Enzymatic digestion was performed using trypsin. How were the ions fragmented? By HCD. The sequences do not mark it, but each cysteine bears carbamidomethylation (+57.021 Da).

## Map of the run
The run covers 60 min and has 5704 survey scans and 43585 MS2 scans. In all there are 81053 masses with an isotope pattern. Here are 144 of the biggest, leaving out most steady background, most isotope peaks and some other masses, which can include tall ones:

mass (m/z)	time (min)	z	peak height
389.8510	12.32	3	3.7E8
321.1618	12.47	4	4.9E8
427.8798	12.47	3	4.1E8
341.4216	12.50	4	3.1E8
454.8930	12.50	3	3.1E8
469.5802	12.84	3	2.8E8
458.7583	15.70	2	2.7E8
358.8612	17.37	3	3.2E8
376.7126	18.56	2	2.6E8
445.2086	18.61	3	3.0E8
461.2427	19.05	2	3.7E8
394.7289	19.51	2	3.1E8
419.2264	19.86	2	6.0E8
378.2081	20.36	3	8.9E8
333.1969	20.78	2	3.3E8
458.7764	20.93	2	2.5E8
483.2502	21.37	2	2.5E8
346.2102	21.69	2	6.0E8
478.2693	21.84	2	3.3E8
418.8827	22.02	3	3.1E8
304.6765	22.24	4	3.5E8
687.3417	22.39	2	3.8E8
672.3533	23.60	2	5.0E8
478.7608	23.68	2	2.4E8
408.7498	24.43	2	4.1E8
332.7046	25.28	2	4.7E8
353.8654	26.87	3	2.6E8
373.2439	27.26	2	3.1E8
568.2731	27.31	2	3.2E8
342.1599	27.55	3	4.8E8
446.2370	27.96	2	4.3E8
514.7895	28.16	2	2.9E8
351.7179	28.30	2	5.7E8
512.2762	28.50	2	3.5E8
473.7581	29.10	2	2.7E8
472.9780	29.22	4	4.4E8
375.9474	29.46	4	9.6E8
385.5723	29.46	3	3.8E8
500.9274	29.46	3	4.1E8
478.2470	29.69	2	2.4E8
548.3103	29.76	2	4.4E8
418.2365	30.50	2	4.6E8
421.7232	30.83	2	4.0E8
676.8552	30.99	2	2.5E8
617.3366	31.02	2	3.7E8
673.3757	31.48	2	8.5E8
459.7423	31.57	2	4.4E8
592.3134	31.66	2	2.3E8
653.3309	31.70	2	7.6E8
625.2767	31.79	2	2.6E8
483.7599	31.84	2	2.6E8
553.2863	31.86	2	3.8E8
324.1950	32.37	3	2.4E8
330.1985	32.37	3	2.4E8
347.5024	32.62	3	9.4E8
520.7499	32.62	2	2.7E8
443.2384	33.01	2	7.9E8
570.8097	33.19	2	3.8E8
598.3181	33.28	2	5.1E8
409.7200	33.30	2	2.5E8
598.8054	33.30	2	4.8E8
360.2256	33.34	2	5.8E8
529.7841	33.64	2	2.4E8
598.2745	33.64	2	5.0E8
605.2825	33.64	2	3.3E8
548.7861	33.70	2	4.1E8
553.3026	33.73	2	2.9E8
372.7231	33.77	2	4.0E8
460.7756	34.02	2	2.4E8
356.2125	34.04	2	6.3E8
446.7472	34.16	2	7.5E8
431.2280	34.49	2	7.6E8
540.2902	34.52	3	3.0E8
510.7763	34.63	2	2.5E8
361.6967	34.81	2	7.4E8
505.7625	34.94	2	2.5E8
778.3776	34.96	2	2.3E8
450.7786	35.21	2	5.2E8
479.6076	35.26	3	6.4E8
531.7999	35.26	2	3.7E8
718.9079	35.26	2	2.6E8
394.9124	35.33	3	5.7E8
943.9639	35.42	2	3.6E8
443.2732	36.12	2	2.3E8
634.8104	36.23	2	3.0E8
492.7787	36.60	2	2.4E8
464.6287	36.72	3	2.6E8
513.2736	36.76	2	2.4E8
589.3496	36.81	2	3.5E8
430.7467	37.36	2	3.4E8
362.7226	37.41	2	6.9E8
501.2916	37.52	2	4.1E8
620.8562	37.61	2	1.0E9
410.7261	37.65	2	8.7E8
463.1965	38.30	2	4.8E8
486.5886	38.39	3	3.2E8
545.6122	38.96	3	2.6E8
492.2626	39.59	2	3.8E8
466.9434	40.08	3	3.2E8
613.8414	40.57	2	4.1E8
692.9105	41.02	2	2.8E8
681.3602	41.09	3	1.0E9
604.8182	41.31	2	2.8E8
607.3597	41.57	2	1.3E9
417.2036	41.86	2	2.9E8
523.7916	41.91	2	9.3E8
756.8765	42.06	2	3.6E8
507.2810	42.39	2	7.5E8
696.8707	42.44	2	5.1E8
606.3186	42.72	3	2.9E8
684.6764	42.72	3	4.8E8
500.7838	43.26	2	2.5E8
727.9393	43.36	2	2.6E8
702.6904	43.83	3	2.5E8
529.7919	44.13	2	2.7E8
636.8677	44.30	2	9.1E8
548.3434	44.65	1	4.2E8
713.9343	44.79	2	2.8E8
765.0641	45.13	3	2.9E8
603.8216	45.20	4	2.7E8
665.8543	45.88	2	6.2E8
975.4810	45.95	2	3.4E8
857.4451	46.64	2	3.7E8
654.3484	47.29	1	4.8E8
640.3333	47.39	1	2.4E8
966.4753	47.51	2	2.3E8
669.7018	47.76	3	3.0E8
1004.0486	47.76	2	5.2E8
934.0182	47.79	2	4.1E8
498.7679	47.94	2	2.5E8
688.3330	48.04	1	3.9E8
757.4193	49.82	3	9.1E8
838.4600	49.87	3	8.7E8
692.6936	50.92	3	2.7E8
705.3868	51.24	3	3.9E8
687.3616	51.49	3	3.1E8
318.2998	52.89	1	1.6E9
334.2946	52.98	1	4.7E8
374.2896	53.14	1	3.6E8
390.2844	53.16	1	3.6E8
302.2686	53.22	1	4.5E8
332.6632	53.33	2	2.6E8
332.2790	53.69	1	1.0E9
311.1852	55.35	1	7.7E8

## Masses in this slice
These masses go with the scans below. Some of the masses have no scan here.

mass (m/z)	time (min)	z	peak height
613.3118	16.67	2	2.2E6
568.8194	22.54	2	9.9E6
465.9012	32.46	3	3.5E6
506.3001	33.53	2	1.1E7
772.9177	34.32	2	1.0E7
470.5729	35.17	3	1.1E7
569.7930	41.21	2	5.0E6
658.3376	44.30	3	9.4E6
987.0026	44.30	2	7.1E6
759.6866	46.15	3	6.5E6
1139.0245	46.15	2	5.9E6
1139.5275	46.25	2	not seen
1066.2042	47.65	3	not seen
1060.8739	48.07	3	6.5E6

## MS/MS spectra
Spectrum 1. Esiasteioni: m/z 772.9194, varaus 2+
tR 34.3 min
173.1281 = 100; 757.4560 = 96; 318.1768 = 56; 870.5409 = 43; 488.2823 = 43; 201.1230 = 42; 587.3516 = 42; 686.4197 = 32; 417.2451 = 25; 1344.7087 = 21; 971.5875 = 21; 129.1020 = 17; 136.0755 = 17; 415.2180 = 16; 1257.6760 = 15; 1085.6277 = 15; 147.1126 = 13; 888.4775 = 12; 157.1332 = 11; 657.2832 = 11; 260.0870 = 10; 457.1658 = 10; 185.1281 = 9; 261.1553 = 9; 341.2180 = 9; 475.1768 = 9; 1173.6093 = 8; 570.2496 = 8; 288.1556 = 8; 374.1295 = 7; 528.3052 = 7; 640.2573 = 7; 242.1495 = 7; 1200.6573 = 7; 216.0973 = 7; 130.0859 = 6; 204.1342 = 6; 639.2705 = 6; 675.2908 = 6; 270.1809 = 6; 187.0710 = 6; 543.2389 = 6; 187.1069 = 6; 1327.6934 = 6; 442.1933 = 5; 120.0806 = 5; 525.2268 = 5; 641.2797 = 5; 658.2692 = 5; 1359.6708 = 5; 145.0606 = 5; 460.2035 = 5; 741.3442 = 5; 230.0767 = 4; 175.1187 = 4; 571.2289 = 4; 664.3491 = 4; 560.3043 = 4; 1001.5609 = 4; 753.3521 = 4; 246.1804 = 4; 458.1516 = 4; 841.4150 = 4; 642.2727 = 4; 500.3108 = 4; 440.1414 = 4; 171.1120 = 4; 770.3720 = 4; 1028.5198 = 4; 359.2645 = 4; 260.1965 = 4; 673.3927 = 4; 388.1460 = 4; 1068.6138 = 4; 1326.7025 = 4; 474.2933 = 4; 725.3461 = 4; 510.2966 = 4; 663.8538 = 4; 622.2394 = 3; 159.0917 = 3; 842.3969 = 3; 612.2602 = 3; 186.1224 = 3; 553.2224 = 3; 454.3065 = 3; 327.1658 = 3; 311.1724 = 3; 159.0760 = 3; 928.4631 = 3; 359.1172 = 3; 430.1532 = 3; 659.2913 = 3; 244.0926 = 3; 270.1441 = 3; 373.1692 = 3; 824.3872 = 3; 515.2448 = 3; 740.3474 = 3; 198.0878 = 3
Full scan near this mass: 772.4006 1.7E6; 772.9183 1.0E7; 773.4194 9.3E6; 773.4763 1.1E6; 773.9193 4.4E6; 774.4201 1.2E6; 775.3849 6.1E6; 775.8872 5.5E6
Matched peaks: y1 +K (147.1126) | y2 +G (204.1342) | y3 +G (261.1553) | y4 +G (318.1768) | y5 +V (417.2451) | y6 +A (488.2823) | y7 +V (587.3516) | y8 +V (686.4197) | y9 +A (757.4560) | y10 +I (870.5409) | y11 +T (971.5875) | y12 +N (1085.6277) | y13 +D (1200.6573) | y14 +G (1257.6760) | y15 +S (1344.7087) | b2 +SL (201.1230) | b3 +S (288.1556) | b5 +GD (460.2035) | b7 +NT (675.2908) | y1-H2O (129.1020) | y1-NH3 (130.0859) | y2-H2O (186.1224) | y2-NH3 (187.1069) | y12-NH3 (1068.6138) | y15-H2O (1326.7025) | y15-NH3 (1327.6934) | y15-H2O++ (663.8538) | y15-NH3++ (664.3491) | b3-H2O (270.1441) | b4-H2O (327.1658) | b5-H2O (442.1933) | b7-H2O (657.2832) | b7-NH3 (658.2692) | b8-H2O (770.3720) | a2 (173.1281) | internal-SG (145.0606) | internal-IA-CO (157.1332) | internal-AV (171.1120) | internal-IA (185.1281) | internal-NT-H2O (198.0878) | internal-NT (216.0973) | internal-DN (230.0767) | internal-SGD (260.0870) | internal-AVV (270.1809) | internal-AVVA (341.2180) | internal-LSGD (373.1692) | internal-SGDN (374.1295) | internal-GDNT (388.1460)
Interpretation: SLSGDNTIAVVAVGGGK [99%]

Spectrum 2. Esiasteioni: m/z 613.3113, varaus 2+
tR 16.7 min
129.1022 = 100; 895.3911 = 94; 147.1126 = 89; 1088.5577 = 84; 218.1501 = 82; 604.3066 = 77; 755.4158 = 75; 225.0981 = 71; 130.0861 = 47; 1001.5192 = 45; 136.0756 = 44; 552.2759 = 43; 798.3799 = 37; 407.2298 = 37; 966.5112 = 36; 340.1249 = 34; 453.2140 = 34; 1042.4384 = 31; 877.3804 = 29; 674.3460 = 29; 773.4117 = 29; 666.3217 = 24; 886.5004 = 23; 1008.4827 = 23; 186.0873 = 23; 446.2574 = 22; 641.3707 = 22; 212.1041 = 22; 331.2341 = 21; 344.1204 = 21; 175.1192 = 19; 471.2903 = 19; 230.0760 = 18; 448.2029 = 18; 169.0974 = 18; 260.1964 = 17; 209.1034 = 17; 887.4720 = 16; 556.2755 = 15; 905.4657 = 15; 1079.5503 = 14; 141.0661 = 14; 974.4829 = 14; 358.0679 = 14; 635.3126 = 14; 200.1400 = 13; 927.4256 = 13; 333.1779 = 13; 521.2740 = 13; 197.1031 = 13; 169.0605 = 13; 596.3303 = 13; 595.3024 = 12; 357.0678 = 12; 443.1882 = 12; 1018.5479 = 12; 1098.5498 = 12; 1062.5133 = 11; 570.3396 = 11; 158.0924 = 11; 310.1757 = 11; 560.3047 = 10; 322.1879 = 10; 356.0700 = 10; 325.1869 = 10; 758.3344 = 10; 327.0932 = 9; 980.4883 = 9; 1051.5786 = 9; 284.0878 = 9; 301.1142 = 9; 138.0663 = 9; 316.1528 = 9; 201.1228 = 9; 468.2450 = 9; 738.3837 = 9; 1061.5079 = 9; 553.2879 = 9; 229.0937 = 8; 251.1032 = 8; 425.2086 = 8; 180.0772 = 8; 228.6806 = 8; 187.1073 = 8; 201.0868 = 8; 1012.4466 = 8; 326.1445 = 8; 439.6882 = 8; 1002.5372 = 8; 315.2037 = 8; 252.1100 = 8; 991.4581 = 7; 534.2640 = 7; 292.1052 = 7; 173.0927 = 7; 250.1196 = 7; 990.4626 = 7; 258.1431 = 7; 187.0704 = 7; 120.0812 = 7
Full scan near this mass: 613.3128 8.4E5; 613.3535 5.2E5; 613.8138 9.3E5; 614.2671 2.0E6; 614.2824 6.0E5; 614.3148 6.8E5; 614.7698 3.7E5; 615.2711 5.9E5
Matched peaks: y1 +K (147.1126) | y2 +A (218.1501) | y3 +I (331.2341) | y4 +D (446.2574) | y5 +N (560.3047) | y6 +N (674.3460) | y7 +V (773.4117) | y8 +I (886.5004) | y9 +D (1001.5192) | y10 +S (1088.5577) | b2 +HS (225.0981) | b3 +D (340.1249) | b4 +I (453.2140) | b5 +V (552.2759) | b6 +N (666.3217) | b8 +ND (895.3911) | b8++ (448.2029) | b9 +I (1008.4827) | y1-H2O (129.1022) | y1-NH3 (130.0861) | y2-H2O (200.1400) | y2-NH3 (201.1228) | b5-H2O (534.2640) | b8-H2O (877.3804) | b8-NH3++ (439.6882) | b9-H2O (990.4626) | b10-H2O (1061.5079) | a2 (197.1031) | p-H2O++ (604.3066) | internal-NN (229.0937) | internal-ND (230.0760) | internal-SDI (316.1528) | internal-NND (344.1204) | internal-VNND (443.1882) | b9-H2O iso1 (991.4581) | b10-H2O iso1 (1062.5133)
Interpretation: HSDIVNNDIAK [99%]

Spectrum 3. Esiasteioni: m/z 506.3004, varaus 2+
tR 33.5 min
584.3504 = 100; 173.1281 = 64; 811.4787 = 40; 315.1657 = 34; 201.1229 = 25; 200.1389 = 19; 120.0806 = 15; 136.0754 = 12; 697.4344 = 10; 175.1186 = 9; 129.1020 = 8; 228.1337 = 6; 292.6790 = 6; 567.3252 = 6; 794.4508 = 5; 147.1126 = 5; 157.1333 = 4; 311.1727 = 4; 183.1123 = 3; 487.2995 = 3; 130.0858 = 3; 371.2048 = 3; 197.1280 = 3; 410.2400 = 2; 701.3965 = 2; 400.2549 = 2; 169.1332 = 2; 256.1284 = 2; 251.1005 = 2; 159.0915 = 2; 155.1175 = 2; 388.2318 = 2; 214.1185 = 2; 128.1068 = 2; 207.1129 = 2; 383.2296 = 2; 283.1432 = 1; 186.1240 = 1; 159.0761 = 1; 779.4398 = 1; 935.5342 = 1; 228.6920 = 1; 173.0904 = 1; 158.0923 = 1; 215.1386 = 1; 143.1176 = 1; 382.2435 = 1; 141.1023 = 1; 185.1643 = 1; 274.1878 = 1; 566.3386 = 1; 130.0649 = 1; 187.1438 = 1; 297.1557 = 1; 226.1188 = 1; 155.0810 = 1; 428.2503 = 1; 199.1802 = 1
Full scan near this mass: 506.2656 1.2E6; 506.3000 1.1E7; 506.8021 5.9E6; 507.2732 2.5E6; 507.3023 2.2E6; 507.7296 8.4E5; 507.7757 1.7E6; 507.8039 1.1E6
Matched peaks: y1 +R (175.1186) | y2 +V (274.1878) | y3 +N (388.2318) | y4 +V (487.2995) | y5 +P (584.3504) | y5++ (292.6790) | y6 +I (697.4344) | y7 +N (811.4787) | b2 +SL (201.1229) | b3 +N (315.1657) | b4 +I (428.2503) | y1-NH3 (158.0923) | y3-NH3 (371.2048) | y5-NH3 (567.3252) | y7-NH3 (794.4508) | b2-H2O (183.1123) | b3-H2O (297.1557) | b4-H2O (410.2400) | a2 (173.1281) | a4 (400.2549) | internal-PV-CO (169.1332) | internal-VN-CO (186.1240) | internal-PV (197.1280) | internal-LN-CO (200.1389) | internal-VN (214.1185) | internal-LN (228.1337) | internal-PVN (311.1727)
Interpretation: SLNIPVNVR [75%]; alternatively SINIPVNVR [20%]

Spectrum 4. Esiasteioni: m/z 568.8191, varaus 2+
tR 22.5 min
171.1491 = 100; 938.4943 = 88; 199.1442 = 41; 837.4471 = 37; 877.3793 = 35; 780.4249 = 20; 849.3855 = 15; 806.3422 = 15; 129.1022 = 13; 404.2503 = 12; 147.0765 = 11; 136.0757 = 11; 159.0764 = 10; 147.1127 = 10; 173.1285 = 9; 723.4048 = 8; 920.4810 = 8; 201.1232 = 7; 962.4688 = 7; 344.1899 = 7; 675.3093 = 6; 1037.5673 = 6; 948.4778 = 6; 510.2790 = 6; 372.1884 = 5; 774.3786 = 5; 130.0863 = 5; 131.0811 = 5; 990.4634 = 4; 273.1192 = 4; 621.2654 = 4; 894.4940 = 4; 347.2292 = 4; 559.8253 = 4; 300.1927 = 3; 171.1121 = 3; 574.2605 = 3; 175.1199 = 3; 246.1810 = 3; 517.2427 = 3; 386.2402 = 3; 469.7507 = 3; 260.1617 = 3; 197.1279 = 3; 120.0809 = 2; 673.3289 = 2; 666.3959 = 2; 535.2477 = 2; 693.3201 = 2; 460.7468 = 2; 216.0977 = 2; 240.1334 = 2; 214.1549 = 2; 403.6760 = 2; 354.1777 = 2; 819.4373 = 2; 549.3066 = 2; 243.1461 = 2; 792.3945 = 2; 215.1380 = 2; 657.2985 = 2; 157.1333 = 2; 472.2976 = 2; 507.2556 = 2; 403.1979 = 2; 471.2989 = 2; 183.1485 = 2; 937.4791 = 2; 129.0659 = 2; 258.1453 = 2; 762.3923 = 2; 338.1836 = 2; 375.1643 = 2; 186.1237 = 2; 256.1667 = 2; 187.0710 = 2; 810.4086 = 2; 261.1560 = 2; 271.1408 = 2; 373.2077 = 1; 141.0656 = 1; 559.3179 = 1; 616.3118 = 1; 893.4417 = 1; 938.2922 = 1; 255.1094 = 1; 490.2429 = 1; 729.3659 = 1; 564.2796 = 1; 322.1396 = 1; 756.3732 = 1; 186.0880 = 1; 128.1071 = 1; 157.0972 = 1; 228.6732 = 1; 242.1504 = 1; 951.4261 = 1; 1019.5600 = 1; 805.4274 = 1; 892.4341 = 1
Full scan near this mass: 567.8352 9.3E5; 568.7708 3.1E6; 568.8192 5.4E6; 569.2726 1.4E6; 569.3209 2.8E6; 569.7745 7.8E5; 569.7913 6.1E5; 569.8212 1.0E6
Matched peaks: y1 +K (147.1127) | y2 +V (246.1810) | y3 +T (347.2292) | y4 +G (404.2503) | y7 +GVY (723.4048) | y8 +G (780.4249) | y9 +G (837.4471) | y10 +T (938.4943) | y10++ (469.7507) | y11 +V (1037.5673) | b2 +VV (199.1442) | b3 +T (300.1927) | y1-H2O (129.1022) | y1-NH3 (130.0863) | y4-H2O (386.2402) | y5-H2O (549.3066) | y9-H2O (819.4373) | y10-H2O (920.4810) | y10-H2O++ (460.7468) | y11-H2O (1019.5600) | y11-H2O++ (510.2790) | a2 (171.1491) | internal-TG-CO (131.0811) | internal-TG-H2O (141.0656) | internal-GV (157.0972) | internal-TG (159.0764) | internal-VT-CO (173.1285) | internal-VT (201.1232) | internal-TGG (216.0977) | internal-VTG-H2O (240.1334) | internal-VTG (258.1453) | internal-GGGV (271.1408) | internal-TGGG (273.1192) | internal-YGT (322.1396) | Imm-Y (136.0757)
Interpretation: VVTGGGVYGTVK [99%]

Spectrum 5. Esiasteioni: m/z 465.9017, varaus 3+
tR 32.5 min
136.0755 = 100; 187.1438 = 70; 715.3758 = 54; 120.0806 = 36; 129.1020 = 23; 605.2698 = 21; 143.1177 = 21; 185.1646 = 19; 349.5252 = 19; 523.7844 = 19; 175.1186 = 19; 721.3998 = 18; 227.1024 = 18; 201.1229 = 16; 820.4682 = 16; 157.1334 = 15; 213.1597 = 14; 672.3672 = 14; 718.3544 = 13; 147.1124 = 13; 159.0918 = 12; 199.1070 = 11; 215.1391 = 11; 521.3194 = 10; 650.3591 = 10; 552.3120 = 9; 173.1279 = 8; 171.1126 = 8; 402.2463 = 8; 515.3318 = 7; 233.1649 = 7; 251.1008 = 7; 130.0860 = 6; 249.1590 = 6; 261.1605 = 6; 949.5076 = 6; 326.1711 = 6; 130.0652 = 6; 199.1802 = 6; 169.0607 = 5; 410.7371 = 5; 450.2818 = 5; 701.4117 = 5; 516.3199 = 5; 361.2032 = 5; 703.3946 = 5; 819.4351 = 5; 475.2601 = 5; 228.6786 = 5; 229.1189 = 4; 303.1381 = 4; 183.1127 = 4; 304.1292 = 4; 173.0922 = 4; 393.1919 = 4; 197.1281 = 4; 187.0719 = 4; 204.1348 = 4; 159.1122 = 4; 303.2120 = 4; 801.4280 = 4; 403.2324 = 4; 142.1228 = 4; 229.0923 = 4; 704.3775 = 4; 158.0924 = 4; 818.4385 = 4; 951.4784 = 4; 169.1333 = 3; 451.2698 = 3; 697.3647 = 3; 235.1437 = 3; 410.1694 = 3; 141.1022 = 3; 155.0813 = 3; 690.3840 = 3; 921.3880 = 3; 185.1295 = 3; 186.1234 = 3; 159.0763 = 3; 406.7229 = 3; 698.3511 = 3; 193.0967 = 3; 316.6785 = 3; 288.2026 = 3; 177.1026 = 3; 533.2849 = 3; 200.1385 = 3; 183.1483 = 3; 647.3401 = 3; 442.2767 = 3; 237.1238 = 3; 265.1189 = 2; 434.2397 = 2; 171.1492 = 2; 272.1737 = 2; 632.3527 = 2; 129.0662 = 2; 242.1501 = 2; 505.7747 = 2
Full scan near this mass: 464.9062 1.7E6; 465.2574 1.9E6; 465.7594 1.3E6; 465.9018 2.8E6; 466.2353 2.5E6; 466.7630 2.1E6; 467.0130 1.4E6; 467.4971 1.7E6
Matched peaks: y1 +R (175.1186) | y2 +K (303.2120) | y3 +F (450.2818) | y4 +A (521.3194) | y4++ (261.1605) | y5 +E (650.3591) | y6 +A (721.3998) | y6++ (361.2032) | y7 +V (820.4682) | y7++ (410.7371) | y8 +E (949.5076) | y8++ (475.2601) | y9++ +P (523.7844) | y9+++ (349.5252) | b2 +EG (187.0719) | y1-NH3 (158.0924) | y5-H2O (632.3527) | y5-H2O++ (316.6785) | y6-H2O (703.3946) | y6-NH3 (704.3775) | b2-H2O (169.0607) | a2 (159.0763) | p++ (698.3511) | internal-PEV (326.1711) | Imm-F (120.0806) | Imm-Y (136.0755)
Interpretation: EGYPEVAEAFKR [99%]

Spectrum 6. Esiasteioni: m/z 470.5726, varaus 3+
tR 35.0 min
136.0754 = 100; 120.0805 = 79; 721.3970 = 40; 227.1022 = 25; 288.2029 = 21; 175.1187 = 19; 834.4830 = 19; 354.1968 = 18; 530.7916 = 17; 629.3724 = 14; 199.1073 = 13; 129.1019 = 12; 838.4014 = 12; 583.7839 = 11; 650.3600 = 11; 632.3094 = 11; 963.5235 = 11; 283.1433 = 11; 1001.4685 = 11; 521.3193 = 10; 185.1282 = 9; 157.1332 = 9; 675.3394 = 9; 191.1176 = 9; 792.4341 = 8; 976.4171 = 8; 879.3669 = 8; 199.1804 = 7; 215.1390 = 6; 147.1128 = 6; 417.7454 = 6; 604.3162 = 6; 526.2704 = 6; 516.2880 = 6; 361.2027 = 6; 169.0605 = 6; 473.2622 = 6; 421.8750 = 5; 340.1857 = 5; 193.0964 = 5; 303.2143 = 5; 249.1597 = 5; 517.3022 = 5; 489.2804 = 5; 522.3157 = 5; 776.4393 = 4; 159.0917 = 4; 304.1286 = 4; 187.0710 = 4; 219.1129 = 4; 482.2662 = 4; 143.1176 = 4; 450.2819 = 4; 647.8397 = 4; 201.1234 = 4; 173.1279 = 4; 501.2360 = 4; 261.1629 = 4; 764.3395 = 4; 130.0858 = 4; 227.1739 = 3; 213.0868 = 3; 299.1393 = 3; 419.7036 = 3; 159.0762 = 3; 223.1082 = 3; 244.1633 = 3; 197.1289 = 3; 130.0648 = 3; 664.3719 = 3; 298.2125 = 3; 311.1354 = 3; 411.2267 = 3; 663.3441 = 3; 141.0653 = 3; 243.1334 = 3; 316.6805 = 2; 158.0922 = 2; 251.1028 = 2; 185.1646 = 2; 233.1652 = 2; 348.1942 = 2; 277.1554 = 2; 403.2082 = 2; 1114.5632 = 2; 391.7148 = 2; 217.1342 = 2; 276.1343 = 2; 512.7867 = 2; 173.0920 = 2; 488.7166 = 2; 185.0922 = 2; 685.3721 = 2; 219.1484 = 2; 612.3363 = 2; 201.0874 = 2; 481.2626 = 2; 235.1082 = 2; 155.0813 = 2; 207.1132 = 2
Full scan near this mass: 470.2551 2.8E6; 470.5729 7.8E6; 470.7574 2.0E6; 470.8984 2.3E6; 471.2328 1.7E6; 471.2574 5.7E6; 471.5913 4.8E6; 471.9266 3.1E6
Matched peaks: -
Interpretation: not identified

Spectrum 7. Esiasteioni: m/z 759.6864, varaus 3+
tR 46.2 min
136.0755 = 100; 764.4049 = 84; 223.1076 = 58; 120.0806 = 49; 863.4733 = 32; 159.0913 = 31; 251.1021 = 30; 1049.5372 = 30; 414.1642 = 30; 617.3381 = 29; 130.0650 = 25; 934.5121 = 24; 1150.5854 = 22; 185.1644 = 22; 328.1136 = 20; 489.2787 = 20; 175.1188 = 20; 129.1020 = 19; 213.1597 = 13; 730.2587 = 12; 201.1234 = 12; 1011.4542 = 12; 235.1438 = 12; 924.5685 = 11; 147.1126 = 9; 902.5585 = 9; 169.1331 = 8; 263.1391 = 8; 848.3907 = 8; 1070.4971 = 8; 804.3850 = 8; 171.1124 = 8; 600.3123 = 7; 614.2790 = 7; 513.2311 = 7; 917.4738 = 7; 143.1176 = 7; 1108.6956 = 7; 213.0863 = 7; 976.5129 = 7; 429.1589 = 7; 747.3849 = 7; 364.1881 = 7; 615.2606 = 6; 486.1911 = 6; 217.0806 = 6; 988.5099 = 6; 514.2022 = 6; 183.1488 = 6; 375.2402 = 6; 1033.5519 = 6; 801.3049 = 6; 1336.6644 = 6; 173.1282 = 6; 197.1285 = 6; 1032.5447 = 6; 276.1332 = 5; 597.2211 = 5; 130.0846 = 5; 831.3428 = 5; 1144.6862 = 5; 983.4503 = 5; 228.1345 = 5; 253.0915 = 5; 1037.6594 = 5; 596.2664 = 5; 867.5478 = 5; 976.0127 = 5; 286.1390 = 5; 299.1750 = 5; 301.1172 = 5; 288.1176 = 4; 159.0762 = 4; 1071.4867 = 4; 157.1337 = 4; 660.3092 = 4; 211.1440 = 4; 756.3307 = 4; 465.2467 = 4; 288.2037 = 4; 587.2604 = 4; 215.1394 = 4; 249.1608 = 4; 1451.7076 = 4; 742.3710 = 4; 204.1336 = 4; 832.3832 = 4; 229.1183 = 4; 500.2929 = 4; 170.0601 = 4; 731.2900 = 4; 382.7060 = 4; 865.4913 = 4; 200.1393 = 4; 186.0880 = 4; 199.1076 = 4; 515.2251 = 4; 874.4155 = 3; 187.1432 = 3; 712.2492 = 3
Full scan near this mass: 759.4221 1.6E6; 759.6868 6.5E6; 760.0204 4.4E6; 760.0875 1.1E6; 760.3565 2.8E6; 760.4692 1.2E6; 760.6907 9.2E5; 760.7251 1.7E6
Matched peaks: y1 +R (175.1188) | y2 +L (288.2037) | y3 +S (375.2402) | y4 +N (489.2787) | y5 +Q (617.3381) | y6 +F (764.4049) | y6++ (382.7060) | y7 +V (863.4733) | y8 +A (934.5121) | y9 +D (1049.5372) | y10 +T (1150.5854) | y11 +W (1336.6644) | y12 +D (1451.7076) | y14++ +PD (832.3832) | b2 +SY (251.1021) | b3 +Y (414.1642) | b4 +V (513.2311) | b5 +T (614.2790) | y5-NH3 (600.3123) | y6-NH3 (747.3849) | y8-NH3 (917.4738) | b5-H2O (596.2664) | a2 (223.1076) | internal-AV-CO (143.1176) | internal-AV (171.1124) | internal-VT-CO (173.1282) | internal-TP (199.1076) | internal-VT (201.1234) | internal-PD (213.0863) | internal-TD (217.0806) | internal-YV-CO (235.1438) | internal-YV (263.1391) | internal-FQ (276.1332) | internal-DAV (286.1390) | internal-TDA (288.1176) | internal-PDD (328.1136) | internal-YVT (364.1881) | internal-TPDD (429.1589) | Imm-F (120.0806) | Imm-Y (136.0755) | Imm-W (159.0913)
Interpretation: SYYVTPDDWTDAVFQNSLR [99%]

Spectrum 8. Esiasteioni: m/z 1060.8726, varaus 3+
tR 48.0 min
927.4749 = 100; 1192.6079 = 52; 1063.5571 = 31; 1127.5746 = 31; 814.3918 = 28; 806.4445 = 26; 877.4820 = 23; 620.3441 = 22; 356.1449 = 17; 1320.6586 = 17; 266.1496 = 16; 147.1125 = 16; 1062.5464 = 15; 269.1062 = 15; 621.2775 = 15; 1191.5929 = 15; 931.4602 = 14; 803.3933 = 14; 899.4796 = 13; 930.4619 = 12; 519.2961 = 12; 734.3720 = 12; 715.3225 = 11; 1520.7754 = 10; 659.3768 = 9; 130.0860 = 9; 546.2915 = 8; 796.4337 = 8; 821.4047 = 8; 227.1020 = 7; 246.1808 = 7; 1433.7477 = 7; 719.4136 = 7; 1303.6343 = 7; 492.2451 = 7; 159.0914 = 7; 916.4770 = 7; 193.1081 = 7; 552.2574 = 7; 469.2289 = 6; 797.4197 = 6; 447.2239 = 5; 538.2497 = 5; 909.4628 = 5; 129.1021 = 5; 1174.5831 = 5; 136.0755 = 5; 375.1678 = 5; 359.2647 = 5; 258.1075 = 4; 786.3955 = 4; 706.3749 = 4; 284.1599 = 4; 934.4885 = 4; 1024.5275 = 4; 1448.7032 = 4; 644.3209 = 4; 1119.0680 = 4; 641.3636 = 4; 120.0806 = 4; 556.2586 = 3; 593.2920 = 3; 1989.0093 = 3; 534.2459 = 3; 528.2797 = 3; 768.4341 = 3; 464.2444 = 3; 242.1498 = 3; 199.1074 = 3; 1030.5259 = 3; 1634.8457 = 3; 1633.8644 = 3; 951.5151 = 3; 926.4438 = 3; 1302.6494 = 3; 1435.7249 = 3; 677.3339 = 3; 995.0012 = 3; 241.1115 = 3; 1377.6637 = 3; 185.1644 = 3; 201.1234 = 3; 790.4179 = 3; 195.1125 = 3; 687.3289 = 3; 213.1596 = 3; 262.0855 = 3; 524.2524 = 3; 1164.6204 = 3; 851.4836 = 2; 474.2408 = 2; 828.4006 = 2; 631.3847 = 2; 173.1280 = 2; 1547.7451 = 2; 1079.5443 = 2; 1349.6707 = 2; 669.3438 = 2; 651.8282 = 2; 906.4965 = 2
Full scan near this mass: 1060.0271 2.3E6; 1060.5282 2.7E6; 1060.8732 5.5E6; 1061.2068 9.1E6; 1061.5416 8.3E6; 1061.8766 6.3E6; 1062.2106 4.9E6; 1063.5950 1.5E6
Matched peaks: y1 +K (147.1125) | y2 +V (246.1808) | y3 +L (359.2647) | y4 +C (519.2961) | y5 +T (620.3441) | y6 +V (719.4136) | y7 +S (806.4445) | y8 +A (877.4820) | y9 +W (1063.5571) | y11 +QE (1320.6586) | y12 +L (1433.7477) | y13 +S (1520.7754) | y14 +L (1633.8644) | y18++ (1030.5259) | y20++ +PP (1127.5746) | b2 +HM (269.1062) | b4++ +PS (227.1020) | b5 +V (552.2574) | b6 +Y (715.3225) | b7 +V (814.3918) | b8 +L (927.4749) | b8++ (464.2444) | b9 +P (1024.5275) | b11 +PA (1192.6079) | b14 +PEE (1547.7451) | b18 (1989.0093) | b18++ (995.0012) | y1-H2O (129.1021) | y1-NH3 (130.0860) | y10-H2O (1174.5831) | y11-H2O (1302.6494) | y11-NH3 (1303.6343) | y11-H2O++ (651.8282) | y20-NH3++ (1119.0680) | b5-H2O (534.2459) | b8-H2O (909.4628) | a2 (241.1115) | a6 (687.3289) | a7 (786.3955) | a8 (899.4796) | a11 (1164.6204) | internal-LS-CO (173.1280) | internal-VL-CO (185.1644) | internal-PP (195.1125) | internal-LS (201.1234) | internal-VL (213.1596) | internal-LQ (242.1498) | internal-QE (258.1075) | internal-TC (262.0855) | internal-PPA (266.1496) | internal-PSV (284.1599) | internal-PEE (356.1449) | internal-TCL (375.1678) | internal-PSVY (447.2239) | internal-PEEL (469.2289) | internal-VTCL (474.2408) | internal-PPAPE (492.2451) | internal-PSVYV (546.2915) | internal-PEELS (556.2586) | internal-PSVYVL (659.3768) | internal-PEELSL (669.3438) | Imm-Y (136.0755) | Imm-W (159.0914)
Interpretation: HMPSVYVLPPAPEELSLQEWASVTCLVK [99%]

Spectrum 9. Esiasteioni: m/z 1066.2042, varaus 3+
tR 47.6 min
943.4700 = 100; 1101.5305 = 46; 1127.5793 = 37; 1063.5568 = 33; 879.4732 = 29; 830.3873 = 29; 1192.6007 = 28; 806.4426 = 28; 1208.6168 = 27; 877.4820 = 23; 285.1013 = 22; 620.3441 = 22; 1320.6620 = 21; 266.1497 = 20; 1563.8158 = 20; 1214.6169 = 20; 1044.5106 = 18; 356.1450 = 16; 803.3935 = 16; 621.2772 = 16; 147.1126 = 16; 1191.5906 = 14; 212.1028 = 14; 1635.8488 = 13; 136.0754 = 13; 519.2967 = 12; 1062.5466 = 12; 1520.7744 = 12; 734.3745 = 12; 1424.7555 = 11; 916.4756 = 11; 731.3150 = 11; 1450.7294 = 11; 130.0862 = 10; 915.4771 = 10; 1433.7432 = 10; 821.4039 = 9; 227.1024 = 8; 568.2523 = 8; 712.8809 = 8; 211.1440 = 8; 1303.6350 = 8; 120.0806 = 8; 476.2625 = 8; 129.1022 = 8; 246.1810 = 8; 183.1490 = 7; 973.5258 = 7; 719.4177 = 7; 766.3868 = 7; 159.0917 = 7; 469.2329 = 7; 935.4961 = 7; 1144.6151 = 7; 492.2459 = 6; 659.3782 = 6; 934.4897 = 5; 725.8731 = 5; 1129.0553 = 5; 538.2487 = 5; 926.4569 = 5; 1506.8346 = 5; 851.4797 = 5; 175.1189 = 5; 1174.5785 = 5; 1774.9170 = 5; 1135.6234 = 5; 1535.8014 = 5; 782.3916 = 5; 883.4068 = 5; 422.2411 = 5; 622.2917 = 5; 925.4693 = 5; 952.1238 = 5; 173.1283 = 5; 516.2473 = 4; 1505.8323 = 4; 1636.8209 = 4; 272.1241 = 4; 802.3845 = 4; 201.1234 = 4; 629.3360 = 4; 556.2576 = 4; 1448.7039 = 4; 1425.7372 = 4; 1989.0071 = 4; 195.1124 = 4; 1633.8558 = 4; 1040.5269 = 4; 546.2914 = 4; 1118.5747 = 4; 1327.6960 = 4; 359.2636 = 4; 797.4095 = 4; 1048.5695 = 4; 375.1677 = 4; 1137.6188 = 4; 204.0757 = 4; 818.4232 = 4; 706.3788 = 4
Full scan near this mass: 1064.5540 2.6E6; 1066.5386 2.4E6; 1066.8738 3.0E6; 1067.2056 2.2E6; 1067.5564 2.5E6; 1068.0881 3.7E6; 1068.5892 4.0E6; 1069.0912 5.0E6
Against scan 8, this peptide measures about 15.99 Da heavier. Shared peaks include that scan's y7, y8, y9, y11, y12, y13, y14 and y20++. Shifted by that mass: scan 8's b2 to 285.1013, b5 to 568.2523, b6 to 731.3150, b7 to 830.3873, b8 to 943.4700.
Matched peaks: y1 +K (147.1126) | y2 +V (246.1810) | y3 +L (359.2636) | y4 +C (519.2967) | y5 +T (620.3441) | y6 +V (719.4177) | y7 +S (806.4426) | y8 +A (877.4820) | y9 +W (1063.5568) | y10 +E (1192.6007) | y11 +Q (1320.6620) | y12 +L (1433.7432) | y13 +S (1520.7744) | y14 +L (1633.8558) | y17 +PEE (1989.0071) | y20++ +PPA (1127.5793) | b2 +HM[+15.9949] (285.1013) | b5 +PSV (568.2523) | b6 +Y (731.3150) | b7 +V (830.3873) | b8 +L (943.4700) | b9 +P (1040.5269) | b11 +PA (1208.6168) | y1-H2O (129.1022) | y1-NH3 (130.0862) | y10-H2O (1174.5785) | y11-NH3 (1303.6350) | y20-H2O++ (1118.5747) | b7-CH4SO (766.3868) | b8-CH4SO (879.4732) | b8-H2O (925.4693) | b11-CH4SO (1144.6151) | a8 (915.4771) | internal-LS-CO (173.1283) | internal-LP-CO (183.1490) | internal-PP (195.1124) | internal-LS (201.1234) | internal-LP (211.1440) | internal-PE (227.1024) | internal-PPA (266.1497) | internal-PEE (356.1450) | internal-TCL (375.1677) | internal-PPAPE (492.2459) | internal-PSVYV (546.2914) | internal-PEELS (556.2576) | internal-PSVYVL (659.3782) | Imm-Y (136.0754) | Imm-W (159.0917) | a8 iso1 (916.4756)
Interpretation: HM[+15.9949]PSVYVLPPAPEELSLQEWASVTCLVK [99%]

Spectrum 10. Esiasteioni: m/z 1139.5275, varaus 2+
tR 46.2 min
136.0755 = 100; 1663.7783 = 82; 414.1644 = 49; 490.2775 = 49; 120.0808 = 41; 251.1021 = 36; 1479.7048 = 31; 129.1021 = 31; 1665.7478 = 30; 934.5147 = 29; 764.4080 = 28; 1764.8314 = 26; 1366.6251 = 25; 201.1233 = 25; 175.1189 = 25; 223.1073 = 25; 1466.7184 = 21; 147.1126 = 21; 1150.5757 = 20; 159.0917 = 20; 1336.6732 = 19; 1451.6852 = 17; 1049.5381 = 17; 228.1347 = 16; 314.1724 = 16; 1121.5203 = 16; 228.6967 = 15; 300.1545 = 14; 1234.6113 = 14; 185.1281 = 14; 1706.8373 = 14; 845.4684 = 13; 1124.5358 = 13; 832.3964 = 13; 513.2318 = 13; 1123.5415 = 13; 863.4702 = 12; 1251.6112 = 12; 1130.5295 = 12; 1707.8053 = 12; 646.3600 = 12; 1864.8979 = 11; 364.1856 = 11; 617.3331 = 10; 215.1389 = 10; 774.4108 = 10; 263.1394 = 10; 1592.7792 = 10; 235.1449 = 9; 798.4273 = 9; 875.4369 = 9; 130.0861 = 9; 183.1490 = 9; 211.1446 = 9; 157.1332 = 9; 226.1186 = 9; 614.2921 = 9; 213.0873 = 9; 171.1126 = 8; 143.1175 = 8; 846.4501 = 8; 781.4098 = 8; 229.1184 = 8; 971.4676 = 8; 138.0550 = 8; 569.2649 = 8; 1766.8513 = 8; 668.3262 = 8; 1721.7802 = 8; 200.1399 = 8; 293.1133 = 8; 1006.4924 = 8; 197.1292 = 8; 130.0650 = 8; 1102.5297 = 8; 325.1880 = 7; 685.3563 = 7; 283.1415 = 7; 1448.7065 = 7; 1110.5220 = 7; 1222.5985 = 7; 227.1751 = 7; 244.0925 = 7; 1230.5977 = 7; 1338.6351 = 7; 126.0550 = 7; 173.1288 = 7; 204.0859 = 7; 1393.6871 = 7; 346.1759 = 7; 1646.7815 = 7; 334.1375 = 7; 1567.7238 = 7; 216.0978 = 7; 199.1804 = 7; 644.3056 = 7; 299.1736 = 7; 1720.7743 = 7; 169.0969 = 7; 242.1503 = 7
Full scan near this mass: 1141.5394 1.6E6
Matched peaks: y1 +R (175.1189) | y5 (617.3331) | y6 +F (764.4080) | y7 +V (863.4702) | y8 +A (934.5147) | y9 +D (1049.5381) | y10 +T (1150.5757) | y11 +W (1336.6732) | y12 +D (1451.6852) | y14 +PD (1663.7783) | y14++ (832.3964) | y15 +T (1764.8314) | b2 +SY (251.1021) | b3 +Y (414.1644) | b4 +V (513.2318) | b5 +T (614.2921) | y7-H2O (845.4684) | y7-NH3 (846.4501) | a2 (223.1073) | p-NH3++ (1130.5295) | internal-AV-CO (143.1175) | internal-AV (171.1126) | internal-VT-CO (173.1288) | internal-VT (201.1233) | internal-PD (213.0873) | internal-YV-CO (235.1449) | internal-YV (263.1394) | internal-YVT-H2O (346.1759) | internal-YVT (364.1856) | Imm-F (120.0808) | Imm-Y (136.0755) | Imm-W (159.0917)
Interpretation: SYYVTPDDWTDAVFQNSLR picked at isotope +1 [99%]

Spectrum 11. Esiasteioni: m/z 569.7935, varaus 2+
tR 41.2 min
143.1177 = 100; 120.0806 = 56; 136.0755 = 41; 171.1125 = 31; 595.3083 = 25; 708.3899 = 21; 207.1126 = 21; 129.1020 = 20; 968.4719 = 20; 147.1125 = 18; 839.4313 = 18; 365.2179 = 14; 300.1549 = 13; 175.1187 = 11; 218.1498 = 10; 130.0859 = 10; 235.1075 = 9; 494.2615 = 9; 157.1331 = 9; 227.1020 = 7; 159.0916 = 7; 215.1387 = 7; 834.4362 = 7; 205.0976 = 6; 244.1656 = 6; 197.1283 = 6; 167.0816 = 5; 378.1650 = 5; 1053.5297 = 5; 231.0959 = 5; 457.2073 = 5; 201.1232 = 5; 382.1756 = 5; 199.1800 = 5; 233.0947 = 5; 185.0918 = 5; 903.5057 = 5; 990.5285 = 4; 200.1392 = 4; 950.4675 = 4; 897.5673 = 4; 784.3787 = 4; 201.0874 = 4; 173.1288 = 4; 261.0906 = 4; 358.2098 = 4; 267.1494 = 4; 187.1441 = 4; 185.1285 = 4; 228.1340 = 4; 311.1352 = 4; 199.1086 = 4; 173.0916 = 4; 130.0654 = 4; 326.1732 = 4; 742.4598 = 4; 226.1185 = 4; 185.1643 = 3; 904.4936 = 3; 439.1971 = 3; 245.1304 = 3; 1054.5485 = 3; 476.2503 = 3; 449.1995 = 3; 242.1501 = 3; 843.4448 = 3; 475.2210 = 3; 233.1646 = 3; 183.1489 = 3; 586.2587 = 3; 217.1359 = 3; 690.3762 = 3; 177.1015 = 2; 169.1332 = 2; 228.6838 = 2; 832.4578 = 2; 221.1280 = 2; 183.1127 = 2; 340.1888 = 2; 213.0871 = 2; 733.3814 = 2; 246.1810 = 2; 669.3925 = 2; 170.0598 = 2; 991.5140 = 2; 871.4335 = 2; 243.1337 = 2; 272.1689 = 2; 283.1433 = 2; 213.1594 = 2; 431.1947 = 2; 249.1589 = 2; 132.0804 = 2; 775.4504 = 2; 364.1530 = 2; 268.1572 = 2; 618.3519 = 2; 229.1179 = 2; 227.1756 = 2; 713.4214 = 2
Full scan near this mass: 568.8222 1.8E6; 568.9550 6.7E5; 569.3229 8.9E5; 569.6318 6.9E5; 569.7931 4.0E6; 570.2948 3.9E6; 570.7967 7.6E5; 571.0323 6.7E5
Matched peaks: y1 +K (147.1125) | y2 +A (218.1498) | y3 +F (365.2179) | y4 +E (494.2615) | y5 +T (595.3083) | y6 +L (708.3899) | y7 +M (839.4313) | y8 +E (968.4719) | b2 +GI (171.1125) | b3 +E (300.1549) | b4 +M (431.1947) | y1-H2O (129.1020) | y1-NH3 (130.0859) | y2-H2O (200.1392) | y2-NH3 (201.1232) | y4-H2O (476.2503) | y6-H2O (690.3762) | y8-H2O (950.4675) | a2 (143.1177) | internal-LT-CO (187.1441) | internal-LT-H2O (197.1283) | internal-TE-H2O (213.0871) | internal-LT (215.1387) | internal-ML-CO (217.1359) | internal-TE (231.0959) | internal-EM-CO (233.0947) | internal-IE (243.1337) | internal-ML (245.1304) | internal-EM (261.0906) | internal-TEF (378.1650) | internal-TEFA (449.1995) | internal-EMLT (475.2210) | Imm-F (120.0806)
Interpretation: GIEMLTEFAK [99%]

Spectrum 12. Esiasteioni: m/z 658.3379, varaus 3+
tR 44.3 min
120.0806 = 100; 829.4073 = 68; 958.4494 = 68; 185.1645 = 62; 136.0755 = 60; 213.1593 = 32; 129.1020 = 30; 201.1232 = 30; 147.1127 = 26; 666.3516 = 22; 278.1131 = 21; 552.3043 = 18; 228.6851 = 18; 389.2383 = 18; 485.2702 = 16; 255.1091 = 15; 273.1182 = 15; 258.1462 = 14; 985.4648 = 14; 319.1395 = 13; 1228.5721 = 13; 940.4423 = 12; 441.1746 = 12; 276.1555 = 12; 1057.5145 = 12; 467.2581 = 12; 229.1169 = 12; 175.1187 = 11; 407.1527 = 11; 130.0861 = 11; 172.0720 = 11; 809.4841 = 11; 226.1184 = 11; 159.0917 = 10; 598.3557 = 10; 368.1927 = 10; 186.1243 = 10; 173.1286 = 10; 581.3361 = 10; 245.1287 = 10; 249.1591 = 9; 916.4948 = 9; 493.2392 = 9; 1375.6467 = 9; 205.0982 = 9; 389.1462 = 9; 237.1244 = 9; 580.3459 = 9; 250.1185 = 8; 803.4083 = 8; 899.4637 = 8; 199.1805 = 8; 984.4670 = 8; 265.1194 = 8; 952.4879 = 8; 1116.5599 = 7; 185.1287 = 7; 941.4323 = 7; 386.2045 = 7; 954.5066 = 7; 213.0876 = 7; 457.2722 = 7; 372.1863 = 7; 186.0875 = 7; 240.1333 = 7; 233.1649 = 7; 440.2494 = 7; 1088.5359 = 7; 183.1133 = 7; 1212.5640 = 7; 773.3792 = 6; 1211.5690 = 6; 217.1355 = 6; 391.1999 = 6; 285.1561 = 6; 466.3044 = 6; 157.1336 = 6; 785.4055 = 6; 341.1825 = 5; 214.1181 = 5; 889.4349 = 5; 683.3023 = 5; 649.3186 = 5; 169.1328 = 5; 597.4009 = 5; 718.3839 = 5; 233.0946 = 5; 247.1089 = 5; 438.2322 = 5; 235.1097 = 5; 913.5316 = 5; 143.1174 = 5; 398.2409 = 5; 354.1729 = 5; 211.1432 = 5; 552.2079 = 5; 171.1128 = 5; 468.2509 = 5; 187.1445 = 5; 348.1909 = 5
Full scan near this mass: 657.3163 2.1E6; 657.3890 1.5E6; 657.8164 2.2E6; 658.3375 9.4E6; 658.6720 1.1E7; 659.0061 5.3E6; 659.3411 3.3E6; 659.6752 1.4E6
Matched peaks: y1 +K (147.1127) | y2 +E (276.1555) | y3 +L (389.2383) | y4 +Y (552.3043) | y5 +N (666.3516) | y6 +Y (829.4073) | y7 +E (958.4494) | y8 +V (1057.5145) | y10 +GN (1228.5721) | y11 +F (1375.6467) | b2 +IV (213.1593) | b4 +AN (398.2409) | b5 +S (485.2702) | b6 +I (598.3557) | b9 +FGN (916.4948) | y1-H2O (129.1020) | y1-NH3 (130.0861) | y2-H2O (258.1462) | y5-NH3 (649.3186) | y7-H2O (940.4423) | y7-NH3 (941.4323) | y10-NH3 (1211.5690) | b5-H2O (467.2581) | b5-NH3 (468.2509) | b6-H2O (580.3459) | b6-NH3 (581.3361) | b8-NH3 (785.4055) | b9-NH3 (899.4637) | a2 (185.1645) | a5 (457.2722) | internal-VA-CO (143.1174) | internal-VA (171.1128) | internal-GN (172.0720) | internal-SI-CO (173.1286) | internal-SI-H2O (183.1133) | internal-AN (186.0875) | internal-NV-CO (186.1243) | internal-SI (201.1232) | internal-FG (205.0982) | internal-NV (214.1181) | internal-VE (229.1169) | internal-YN-CO (250.1185) | internal-ANS-H2O (255.1091) | internal-ANS (273.1182) | internal-YN (278.1131) | internal-VAN (285.1561) | internal-FGN (319.1395) | internal-SIF (348.1909) | internal-VANS (372.1863) | internal-ANSI (386.2045) | internal-EYN-H2O (389.1462) | internal-NYL (391.1999) | internal-EYN (407.1527) | internal-YNY (441.1746) | Imm-F (120.0806) | Imm-Y (136.0755) | y10-NH3 iso1 (1212.5640)
Interpretation: IVANSIFGNVEYNYLEK [99%]

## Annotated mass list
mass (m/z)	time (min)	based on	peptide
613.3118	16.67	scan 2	HSDIVNNDIAK
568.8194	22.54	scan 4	VVTGGGVYGTVK
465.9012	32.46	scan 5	EGYPEVAEAFKR
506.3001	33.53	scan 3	SLNIPVNVR (I or L uncertain)
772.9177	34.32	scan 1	SLSGDNTIAVVAVGGGK
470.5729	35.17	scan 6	unknown
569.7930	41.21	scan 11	GIEMLTEFAK
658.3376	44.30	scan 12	IVANSIFGNVEYNYLEK
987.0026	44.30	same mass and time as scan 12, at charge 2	IVANSIFGNVEYNYLEK
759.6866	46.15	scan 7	SYYVTPDDWTDAVFQNSLR
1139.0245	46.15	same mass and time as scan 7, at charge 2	SYYVTPDDWTDAVFQNSLR
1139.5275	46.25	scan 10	SYYVTPDDWTDAVFQNSLR picked at isotope +1
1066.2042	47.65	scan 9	HM[+15.9949]PSVYVLPPAPEELSLQEWASVTCLVK
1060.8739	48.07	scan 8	HMPSVYVLPPAPEELSLQEWASVTCLVK